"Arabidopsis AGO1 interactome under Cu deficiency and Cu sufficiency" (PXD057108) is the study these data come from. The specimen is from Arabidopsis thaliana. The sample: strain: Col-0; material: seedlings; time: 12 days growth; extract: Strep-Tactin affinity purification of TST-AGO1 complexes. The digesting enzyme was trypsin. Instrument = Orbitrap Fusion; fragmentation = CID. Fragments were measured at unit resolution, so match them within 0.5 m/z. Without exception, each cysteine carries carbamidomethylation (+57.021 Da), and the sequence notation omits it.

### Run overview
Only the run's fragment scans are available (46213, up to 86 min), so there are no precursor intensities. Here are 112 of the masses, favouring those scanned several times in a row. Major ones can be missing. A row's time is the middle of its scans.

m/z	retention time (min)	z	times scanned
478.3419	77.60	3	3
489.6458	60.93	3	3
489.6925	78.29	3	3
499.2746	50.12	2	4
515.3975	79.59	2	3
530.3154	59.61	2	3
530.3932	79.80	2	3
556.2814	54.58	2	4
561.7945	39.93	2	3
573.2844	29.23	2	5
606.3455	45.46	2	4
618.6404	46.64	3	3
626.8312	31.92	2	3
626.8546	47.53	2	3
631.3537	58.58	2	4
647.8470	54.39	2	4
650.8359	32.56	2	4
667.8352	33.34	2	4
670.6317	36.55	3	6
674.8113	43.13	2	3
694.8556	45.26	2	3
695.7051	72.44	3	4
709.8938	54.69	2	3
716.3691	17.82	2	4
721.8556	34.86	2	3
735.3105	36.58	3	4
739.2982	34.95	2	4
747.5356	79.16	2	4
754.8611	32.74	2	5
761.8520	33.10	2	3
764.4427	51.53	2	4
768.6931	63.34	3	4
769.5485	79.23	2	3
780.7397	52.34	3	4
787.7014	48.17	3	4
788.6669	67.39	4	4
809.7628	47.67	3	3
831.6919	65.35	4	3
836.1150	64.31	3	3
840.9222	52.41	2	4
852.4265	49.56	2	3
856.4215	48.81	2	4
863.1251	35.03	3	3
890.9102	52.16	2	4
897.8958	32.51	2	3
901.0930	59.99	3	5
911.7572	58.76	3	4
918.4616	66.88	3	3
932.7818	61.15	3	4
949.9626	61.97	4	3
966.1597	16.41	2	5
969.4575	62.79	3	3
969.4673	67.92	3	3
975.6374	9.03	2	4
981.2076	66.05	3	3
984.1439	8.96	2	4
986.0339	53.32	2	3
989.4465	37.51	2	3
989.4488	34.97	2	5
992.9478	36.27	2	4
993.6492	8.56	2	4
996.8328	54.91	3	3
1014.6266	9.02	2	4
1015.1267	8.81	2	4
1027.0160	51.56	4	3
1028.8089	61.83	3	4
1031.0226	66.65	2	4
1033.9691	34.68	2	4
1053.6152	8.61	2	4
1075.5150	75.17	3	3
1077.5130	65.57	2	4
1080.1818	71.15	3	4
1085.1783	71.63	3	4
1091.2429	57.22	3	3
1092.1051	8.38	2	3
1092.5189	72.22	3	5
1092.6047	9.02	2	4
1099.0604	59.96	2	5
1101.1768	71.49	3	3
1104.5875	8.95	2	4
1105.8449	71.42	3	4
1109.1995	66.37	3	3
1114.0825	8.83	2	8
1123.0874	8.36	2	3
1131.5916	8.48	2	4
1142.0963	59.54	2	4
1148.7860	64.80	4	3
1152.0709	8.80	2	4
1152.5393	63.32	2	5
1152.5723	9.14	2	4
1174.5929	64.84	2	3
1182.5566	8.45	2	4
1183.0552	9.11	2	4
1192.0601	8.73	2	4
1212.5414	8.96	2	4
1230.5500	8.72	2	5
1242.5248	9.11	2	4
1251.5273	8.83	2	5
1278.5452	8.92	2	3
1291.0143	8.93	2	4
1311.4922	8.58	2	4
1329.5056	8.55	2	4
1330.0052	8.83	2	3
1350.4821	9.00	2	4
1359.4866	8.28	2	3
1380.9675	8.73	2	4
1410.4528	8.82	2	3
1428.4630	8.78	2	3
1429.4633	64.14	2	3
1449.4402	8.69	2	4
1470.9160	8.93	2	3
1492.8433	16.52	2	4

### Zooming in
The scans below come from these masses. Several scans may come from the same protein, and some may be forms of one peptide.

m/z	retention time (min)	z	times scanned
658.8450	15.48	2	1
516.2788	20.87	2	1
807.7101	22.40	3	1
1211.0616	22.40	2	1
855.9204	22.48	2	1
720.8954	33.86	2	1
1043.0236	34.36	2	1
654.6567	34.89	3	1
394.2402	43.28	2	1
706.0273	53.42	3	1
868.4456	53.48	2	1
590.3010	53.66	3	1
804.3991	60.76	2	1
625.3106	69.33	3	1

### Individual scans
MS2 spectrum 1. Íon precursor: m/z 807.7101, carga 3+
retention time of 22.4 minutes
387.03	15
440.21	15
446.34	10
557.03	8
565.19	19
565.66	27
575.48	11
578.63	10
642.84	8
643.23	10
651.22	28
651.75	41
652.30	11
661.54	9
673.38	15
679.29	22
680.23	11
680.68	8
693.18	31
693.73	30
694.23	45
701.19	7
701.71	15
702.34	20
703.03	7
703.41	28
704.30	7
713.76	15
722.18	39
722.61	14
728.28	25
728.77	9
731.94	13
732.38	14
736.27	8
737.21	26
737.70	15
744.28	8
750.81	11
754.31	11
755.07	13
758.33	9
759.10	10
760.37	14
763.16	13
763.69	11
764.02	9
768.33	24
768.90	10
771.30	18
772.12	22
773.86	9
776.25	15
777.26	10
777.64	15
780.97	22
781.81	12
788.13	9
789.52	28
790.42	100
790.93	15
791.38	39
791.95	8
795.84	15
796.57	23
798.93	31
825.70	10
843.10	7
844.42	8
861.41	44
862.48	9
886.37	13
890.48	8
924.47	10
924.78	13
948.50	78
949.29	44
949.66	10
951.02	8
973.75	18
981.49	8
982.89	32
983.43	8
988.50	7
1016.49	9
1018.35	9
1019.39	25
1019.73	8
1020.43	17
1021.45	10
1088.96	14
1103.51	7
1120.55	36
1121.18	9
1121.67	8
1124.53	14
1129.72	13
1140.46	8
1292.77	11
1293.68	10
Interpreted peaks: 446.34 y4; 703.41 y6; 790.42 y7; 861.41 y8; 948.50 y9; 1120.55 y11; 768.33 y15^2+; 982.89 y19^2+; 722.18 y21^3+; 643.23 b7; 771.30 b8; 886.37 b9; 651.75 b13^2+; 701.71 b14^2+; 780.97 b16^2+; 988.50 b20^2+; 844.42 y8-17; 1103.51 y11-17; 440.21 b5-18; 754.31 b8-17; 862.48 y8 13C
Peptide candidates:
1. AADEAGQKDKDGDTASASQETVAR 99%
From: 26S proteasome non-ATPase regulatory subunit 4 homolog (RPN10, P55034)

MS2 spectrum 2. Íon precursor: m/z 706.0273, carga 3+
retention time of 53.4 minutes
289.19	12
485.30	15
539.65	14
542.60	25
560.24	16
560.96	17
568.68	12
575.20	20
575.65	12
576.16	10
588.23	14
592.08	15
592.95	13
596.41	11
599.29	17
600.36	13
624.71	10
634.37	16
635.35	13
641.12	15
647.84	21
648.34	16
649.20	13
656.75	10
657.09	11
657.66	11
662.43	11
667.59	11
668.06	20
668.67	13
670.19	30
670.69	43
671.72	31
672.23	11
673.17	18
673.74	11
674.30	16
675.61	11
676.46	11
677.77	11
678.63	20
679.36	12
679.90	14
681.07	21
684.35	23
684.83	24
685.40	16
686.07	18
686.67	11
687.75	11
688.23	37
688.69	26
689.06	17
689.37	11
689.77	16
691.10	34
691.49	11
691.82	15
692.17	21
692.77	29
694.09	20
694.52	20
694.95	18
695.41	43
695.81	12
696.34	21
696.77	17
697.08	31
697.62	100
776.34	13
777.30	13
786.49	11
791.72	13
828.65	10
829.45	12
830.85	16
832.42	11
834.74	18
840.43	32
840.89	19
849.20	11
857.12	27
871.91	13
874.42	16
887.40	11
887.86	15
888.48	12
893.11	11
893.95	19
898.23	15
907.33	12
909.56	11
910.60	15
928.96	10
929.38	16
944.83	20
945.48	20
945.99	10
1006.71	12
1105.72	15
Interpreted peaks: no ion series assigned
Peptide candidates: no confident match

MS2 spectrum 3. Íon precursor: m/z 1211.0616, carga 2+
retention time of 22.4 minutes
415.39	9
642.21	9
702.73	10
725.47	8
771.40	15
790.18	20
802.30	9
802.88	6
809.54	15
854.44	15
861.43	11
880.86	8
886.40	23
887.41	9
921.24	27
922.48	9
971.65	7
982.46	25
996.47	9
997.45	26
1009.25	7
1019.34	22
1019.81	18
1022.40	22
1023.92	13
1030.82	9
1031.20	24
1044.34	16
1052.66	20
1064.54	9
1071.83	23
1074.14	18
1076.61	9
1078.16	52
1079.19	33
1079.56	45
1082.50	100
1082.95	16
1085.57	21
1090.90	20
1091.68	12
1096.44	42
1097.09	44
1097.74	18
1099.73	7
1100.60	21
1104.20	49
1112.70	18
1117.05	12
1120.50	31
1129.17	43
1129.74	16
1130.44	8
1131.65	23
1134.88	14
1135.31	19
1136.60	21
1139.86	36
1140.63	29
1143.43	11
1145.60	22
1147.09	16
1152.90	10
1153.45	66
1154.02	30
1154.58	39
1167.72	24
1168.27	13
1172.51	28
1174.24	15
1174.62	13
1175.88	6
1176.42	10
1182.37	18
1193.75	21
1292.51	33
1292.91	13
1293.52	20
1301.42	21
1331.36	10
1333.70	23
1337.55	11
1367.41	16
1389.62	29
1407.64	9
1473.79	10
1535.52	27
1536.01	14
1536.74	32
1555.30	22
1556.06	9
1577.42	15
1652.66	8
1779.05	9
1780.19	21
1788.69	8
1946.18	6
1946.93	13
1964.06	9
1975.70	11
The same neutral mass as scan 1, in a different charge state and at about the same time. The peaks in common include scan 1's b8, b9, y7, y8, y11 and y19^2+.
Interpreted peaks: 790.18 y7; 861.43 y8; 1019.34 y10; 1120.50 y11; 1292.51 y13; 1407.64 y14; 1535.52 y15; 982.46 y19^2+; 1082.50 y21^2+; 1139.86 y22^2+; 1175.88 y23^2+; 771.40 b8; 886.40 b9; 1129.17 b11; 1301.42 b13; 1975.70 b20; 996.47 b10-18; 997.45 b10-17; 1168.27 b12-18; 887.41 b9 13C
Peptide candidates:
1. AADEAGQKDKDGDTASASQETVAR 99%
From: 26S proteasome non-ATPase regulatory subunit 4 homolog (RPN10, P55034)

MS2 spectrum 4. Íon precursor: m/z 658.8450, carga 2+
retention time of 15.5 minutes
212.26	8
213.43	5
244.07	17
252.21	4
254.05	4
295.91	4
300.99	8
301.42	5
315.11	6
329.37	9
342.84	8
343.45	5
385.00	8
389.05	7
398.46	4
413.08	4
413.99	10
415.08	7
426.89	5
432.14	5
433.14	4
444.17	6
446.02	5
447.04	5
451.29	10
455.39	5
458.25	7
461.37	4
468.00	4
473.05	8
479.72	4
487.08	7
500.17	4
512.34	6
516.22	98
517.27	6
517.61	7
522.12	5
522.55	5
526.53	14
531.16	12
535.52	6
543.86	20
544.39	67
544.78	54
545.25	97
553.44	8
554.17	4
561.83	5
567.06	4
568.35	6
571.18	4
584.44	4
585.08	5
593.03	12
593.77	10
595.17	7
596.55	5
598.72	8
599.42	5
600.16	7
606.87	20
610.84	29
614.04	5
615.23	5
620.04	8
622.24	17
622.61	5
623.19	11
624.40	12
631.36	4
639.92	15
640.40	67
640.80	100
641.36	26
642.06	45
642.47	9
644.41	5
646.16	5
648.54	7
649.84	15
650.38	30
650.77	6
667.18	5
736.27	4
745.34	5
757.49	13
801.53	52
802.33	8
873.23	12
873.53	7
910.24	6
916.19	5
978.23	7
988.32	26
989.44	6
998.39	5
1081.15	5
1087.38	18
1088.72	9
Interpreted peaks: 516.22 y5; 745.34 y7; 873.23 y8; 988.32 y9; 1087.38 y10; 544.39 y10^2+; 444.17 b4; 801.53 b7; 554.17 b5-18; 649.84 prec-18^2+; 517.27 y5 13C; 989.44 y9 13C
Peptide candidates:
1. TKVDKNDPNASK 99%
From: Squalene synthase 1 (SQS1, P53799)

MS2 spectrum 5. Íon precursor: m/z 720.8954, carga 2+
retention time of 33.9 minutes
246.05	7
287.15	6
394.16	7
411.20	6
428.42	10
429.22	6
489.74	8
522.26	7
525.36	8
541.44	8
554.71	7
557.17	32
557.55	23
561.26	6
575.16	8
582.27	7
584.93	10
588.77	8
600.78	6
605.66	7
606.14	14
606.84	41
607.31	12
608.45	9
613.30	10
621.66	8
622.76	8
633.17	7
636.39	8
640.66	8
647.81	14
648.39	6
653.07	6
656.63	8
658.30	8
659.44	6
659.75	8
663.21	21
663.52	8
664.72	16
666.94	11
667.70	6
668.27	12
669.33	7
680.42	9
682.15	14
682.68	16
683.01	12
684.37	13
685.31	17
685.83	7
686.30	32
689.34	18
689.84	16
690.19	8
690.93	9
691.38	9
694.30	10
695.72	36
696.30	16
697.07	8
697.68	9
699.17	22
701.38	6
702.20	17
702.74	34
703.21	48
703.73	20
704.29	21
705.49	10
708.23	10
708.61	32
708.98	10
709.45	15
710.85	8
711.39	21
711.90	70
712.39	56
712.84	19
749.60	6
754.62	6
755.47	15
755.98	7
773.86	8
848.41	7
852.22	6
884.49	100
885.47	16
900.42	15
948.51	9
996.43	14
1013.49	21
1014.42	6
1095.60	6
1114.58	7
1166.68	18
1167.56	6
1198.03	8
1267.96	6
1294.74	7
Interpreted peaks: 557.17 y5; 686.30 y6; 900.42 y8; 1114.58 y10; 541.44 b5; 755.47 b7; 884.49 b8; 1095.60 b10; 1166.68 b11; 1294.74 b12; 711.90 prec-18^2+; 885.47 b8 13C; 1167.56 b11 13C
Peptide candidates:
1. GIRDVTIEPNAQK 99%
From: Heavy metal-associated isoprenylated plant protein 25 (HIPP25, O49613)

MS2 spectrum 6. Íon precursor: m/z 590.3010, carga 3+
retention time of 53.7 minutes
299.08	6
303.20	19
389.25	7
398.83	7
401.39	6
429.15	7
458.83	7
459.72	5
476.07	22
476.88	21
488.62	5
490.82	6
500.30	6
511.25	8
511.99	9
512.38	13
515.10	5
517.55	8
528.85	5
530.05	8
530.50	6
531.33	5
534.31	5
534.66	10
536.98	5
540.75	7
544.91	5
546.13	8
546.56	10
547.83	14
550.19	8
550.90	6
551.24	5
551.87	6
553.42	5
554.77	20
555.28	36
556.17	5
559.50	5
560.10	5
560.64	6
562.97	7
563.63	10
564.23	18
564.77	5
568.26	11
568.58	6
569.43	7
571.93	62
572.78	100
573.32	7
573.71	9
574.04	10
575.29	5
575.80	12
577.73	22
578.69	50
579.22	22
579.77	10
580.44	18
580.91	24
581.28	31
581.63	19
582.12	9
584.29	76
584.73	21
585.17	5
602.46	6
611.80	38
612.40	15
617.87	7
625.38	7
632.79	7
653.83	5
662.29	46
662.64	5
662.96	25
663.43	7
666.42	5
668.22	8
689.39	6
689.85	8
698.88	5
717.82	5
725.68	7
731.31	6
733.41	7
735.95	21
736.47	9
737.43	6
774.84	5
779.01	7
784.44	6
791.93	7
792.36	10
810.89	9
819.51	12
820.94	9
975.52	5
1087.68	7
Interpreted peaks: 303.20 y2; 517.55 y4; 511.25 y8^2+; 568.26 y9^2+; 611.80 y10^2+; 662.29 y11^2+; 735.95 y12^2+; 792.36 y13^2+; 820.94 y14^2+; 547.83 y14^3+; 299.08 b3; 584.29 prec-18^3+
Peptide candidates:
1. QGLFTSDQDLFVDKR 99%
From: Peroxidase 12 (PER12, Q96520)

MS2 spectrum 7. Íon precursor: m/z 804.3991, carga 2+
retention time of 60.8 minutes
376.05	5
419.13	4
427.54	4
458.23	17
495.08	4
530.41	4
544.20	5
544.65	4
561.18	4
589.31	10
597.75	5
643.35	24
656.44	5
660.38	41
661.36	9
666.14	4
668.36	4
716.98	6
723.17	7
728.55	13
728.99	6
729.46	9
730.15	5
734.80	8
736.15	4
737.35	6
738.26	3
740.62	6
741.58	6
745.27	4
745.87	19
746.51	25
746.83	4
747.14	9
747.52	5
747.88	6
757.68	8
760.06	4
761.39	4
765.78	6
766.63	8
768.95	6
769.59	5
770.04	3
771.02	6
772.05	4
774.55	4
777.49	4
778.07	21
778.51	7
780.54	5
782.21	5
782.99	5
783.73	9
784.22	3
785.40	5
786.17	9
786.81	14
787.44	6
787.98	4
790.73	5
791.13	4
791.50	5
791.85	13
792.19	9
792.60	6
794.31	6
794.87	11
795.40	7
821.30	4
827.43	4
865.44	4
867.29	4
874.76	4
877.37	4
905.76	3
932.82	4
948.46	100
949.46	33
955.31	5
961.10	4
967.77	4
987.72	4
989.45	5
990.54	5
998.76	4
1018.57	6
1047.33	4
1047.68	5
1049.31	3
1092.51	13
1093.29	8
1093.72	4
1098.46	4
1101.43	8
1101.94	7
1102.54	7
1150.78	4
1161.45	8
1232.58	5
Interpreted peaks: 458.23 y4; 589.31 y5; 948.46 y8; 1232.58 y11; 660.38 b6; 544.20 b5-17; 643.35 b6-17; 661.36 b6 13C; 949.46 y8 13C
Peptide candidates:
1. IYVANVPFDMPADR 99%
From: UBP1-associated protein 2C (UBA2C, Q9LKA4)

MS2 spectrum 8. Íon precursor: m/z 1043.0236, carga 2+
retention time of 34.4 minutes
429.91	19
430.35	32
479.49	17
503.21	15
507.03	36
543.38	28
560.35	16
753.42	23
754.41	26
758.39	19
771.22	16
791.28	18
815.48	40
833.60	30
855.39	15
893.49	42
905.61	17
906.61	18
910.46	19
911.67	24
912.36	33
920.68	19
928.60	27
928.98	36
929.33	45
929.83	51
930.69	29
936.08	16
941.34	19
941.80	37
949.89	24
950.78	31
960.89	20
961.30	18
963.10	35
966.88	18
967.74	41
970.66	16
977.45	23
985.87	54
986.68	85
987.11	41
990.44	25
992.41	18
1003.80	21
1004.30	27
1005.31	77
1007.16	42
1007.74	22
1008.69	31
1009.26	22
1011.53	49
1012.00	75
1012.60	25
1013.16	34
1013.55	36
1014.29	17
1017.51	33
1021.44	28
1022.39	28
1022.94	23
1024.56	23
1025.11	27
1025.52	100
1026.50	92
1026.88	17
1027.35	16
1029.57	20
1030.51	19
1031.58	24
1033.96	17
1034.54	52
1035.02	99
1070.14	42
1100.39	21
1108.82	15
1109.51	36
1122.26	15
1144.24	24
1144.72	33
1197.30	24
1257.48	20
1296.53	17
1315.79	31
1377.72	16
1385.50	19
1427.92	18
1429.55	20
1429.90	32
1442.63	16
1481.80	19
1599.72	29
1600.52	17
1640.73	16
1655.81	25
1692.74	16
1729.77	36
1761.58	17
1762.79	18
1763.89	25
Interpreted peaks: 430.35 y4; 543.38 y5; 758.39 y8; 815.48 y9; 929.33 y10; 1144.72 y12; 1599.72 y17; 771.22 b7; 941.34 b9; 1655.81 b17; 753.42 b7-18; 754.41 b7-17; 1033.96 prec-18^2+
Peptide candidates:
1. KLDENGNGLNTNGGGTIGPTR 99%
From: UBP1-associated protein 2C (UBA2C, Q9LKA4)

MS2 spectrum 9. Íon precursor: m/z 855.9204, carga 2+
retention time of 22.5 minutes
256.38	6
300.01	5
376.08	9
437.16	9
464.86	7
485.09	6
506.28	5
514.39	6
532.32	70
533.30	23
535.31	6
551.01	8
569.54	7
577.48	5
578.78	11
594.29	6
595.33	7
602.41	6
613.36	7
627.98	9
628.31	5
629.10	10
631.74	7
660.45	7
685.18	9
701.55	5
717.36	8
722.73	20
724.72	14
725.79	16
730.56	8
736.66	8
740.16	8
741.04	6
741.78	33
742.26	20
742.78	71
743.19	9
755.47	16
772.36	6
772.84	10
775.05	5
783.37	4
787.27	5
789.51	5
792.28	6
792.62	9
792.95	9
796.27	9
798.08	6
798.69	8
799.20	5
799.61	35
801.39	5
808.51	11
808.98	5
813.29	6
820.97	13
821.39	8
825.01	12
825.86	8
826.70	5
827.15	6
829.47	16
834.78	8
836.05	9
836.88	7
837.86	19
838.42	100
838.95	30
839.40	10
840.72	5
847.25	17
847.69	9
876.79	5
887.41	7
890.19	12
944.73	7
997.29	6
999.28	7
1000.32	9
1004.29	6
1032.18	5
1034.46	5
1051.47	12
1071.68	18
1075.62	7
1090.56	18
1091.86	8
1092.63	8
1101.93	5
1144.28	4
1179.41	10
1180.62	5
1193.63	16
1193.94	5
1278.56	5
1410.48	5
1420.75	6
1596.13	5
Interpreted peaks: 532.32 y4; 660.45 y5; 1090.56 y9; 1051.47 b10; 1179.41 b11; 514.39 y4-18; 1034.46 b10-17; 847.25 prec-18^2+; 533.30 y4 13C
Peptide candidates:
1. TTSETTSQSQKPPYR 90%
From: Auxilin-related protein 2 (At4g12770, Q0WQ57)

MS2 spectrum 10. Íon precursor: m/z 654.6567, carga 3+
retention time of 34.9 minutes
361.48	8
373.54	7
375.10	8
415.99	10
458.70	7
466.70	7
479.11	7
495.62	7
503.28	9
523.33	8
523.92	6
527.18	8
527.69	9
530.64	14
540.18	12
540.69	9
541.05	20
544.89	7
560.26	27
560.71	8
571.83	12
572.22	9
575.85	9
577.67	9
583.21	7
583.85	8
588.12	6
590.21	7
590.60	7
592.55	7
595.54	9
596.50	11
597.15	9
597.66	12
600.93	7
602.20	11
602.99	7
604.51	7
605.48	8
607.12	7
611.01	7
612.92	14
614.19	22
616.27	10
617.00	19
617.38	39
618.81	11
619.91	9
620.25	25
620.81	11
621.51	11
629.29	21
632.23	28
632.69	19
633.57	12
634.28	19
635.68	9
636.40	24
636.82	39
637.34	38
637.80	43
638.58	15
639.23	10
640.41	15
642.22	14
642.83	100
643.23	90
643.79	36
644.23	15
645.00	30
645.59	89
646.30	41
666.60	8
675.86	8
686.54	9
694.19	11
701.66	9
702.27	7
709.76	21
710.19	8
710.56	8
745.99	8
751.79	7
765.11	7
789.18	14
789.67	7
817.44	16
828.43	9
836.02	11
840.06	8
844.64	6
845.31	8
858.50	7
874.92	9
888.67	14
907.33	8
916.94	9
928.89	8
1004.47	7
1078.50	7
Interpreted peaks: 523.33 y9^2+; 666.60 y12^2+; 710.19 y13^2+; 817.44 y16^2+; 617.38 y18^3+; 828.43 y7-17; 527.18 b6-17; 789.18 y15^2+ or b9; 845.31 y7 or b17^2+
Peptide candidates:
1. (ac)-ATNGSASSAQLSQKEADVR 90%
From: Small ribosomal subunit protein uS2z (RPSaA, Q08682)

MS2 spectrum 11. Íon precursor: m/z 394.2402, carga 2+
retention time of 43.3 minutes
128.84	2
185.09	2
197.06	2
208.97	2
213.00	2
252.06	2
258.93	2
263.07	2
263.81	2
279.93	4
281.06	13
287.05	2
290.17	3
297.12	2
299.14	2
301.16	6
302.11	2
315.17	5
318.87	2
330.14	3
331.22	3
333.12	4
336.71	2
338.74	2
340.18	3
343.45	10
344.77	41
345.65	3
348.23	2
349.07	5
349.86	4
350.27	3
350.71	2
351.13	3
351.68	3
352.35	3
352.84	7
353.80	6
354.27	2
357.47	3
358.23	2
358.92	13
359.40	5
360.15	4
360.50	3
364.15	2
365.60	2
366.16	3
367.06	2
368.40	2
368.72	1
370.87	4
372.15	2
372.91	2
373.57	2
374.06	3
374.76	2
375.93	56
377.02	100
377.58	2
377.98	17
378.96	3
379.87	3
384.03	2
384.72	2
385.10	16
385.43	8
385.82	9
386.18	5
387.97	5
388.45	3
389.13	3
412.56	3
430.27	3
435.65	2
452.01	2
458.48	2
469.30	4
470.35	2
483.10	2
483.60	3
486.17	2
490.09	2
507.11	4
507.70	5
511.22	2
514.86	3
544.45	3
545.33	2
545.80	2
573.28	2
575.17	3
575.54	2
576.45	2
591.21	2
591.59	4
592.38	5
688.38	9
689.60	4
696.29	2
Interpreted peaks: no ion series assigned
Peptide candidates: no reliable match

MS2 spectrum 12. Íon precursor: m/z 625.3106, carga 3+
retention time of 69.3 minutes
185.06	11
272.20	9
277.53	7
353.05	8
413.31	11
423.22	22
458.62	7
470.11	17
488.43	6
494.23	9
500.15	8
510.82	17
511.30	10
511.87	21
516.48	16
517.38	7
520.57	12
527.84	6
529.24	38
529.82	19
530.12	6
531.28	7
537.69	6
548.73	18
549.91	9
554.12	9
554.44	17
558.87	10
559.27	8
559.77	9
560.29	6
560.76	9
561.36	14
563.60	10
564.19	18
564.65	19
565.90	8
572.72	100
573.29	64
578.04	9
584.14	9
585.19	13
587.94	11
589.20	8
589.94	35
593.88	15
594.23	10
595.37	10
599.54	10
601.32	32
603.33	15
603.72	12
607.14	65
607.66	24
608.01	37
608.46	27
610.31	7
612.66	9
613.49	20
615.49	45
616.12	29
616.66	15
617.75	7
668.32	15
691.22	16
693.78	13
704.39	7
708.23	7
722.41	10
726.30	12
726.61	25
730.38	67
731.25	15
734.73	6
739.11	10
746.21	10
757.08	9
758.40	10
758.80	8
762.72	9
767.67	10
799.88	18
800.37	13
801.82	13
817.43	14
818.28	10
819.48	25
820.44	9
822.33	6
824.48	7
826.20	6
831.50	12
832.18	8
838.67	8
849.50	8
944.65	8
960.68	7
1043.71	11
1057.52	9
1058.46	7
Interpreted peaks: 423.22 y3; 554.44 y4; 277.53 y4^2+; 668.32 y5; 1057.52 y8; 529.24 y8^2+; 572.72 y9^2+; 693.78 y11^2+; 767.67 y12^2+; 488.43 b4; 601.32 b5; 730.38 b6; 817.43 b7; 603.72 b10^2+; 726.61 b12^2+; 799.88 b13^2+; 822.33 y13-18^2+; 185.06 a2; 831.50 y6 or y13^2+; 731.25 b6 13C; 1058.46 y8 13C
Peptide candidates:
1. VIQFLESPEYNMFTR 99%
From: ATPase GET3B (GET3B, A1L4Y1)

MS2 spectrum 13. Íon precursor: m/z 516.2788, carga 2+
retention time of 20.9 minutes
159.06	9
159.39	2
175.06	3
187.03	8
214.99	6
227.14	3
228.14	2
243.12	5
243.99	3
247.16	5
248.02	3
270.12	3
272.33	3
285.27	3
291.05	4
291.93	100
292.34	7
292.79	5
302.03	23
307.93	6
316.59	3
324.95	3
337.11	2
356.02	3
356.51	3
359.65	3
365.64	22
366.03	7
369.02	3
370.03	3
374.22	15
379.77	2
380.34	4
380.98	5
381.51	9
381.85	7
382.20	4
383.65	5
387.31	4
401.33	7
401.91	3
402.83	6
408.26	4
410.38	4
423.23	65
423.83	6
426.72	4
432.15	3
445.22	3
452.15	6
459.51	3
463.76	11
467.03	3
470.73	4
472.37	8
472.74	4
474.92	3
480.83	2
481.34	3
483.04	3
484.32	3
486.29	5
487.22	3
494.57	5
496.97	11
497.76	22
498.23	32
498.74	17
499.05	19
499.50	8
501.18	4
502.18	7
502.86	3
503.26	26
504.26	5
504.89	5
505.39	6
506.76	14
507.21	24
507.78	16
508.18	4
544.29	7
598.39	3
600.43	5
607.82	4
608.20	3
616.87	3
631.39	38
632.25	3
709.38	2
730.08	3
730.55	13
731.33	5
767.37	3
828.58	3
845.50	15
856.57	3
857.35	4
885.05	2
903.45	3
Interpreted peaks: 175.06 y1; 374.22 y3; 503.26 y4; 631.39 y5; 730.55 y6; 845.50 y7; 423.23 y7^2+; 187.03 b2; 302.03 b3; 857.35 b8; 463.76 y8-18^2+; 159.06 a2; 365.64 y6^2+ or b7^2+; 507.21 prec-18^2+; 504.26 y4 13C; 632.25 y5 13C
Peptide candidates:
1. SVDVKEAQR 99%
From: Rhodanese-like domain-containing protein 14, chloroplastic (At4g27700, Q94A65)

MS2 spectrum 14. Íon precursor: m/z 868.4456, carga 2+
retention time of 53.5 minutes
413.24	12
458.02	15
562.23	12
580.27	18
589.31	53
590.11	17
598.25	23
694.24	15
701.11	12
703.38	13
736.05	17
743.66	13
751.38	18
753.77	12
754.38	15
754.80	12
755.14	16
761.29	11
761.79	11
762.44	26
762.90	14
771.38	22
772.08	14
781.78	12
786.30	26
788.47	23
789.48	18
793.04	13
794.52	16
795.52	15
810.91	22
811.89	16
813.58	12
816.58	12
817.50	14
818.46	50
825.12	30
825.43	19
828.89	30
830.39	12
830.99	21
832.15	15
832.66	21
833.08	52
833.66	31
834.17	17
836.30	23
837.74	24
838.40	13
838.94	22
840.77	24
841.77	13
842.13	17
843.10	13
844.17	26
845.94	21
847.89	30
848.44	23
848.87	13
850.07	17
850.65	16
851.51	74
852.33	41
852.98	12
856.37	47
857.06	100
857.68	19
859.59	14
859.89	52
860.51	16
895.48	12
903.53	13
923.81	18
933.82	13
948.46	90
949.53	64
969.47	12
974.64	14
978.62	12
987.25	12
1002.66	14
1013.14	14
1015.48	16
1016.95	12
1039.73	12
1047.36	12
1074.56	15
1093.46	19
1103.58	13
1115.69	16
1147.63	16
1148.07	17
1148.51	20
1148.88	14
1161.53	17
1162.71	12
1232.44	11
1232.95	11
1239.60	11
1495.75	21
Relative to scan 7, this peptide measures about 128.09 Da heavier. The peaks in common include scan 7's y5, y8 and y11. Moved by the same mass: scan 7's b6 to 788.47 (b7 here).
Interpreted peaks: 589.31 y5; 851.51 y7; 948.46 y8; 1047.36 y9; 1161.53 y10; 1232.44 y11; 788.47 b7; 1147.63 b10; 771.38 b7-17; 859.89 prec-18^2+; 852.33 y7 13C; 949.53 y8 13C; 1162.71 y10 13C
Peptide candidates:
1. KIYVANVPFDMPADR 98%
From: UBP1-associated protein 2C (UBA2C, Q9LKA4)

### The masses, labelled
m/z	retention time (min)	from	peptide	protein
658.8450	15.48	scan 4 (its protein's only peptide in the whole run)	TKVDKNDPNASK	SQS1 (rests on one peptide)
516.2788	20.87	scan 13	SVDVKEAQR	At4g27700
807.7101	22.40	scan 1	AADEAGQKDKDGDTASASQETVAR	RPN10
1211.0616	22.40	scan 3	AADEAGQKDKDGDTASASQETVAR	RPN10
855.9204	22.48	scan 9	TTSETTSQSQKPPYR	At4g12770
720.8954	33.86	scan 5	GIRDVTIEPNAQK	HIPP25
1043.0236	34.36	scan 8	KLDENGNGLNTNGGGTIGPTR	UBA2C
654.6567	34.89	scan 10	(ac)-ATNGSASSAQLSQKEADVR	RPSaA
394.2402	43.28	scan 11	unlabelled	-
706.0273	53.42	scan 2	unlabelled	-
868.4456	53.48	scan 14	KIYVANVPFDMPADR	UBA2C
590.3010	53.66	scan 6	QGLFTSDQDLFVDKR	PER12
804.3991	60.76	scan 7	IYVANVPFDMPADR	UBA2C
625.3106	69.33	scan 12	VIQFLESPEYNMFTR	GET3B

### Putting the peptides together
- Scans 7, 8 and 14: 3 peptides of UBP1-associated protein 2C (UBA2C, Q9LKA4). These scans cover residues 8-28 and 168-182 of its 404 residues.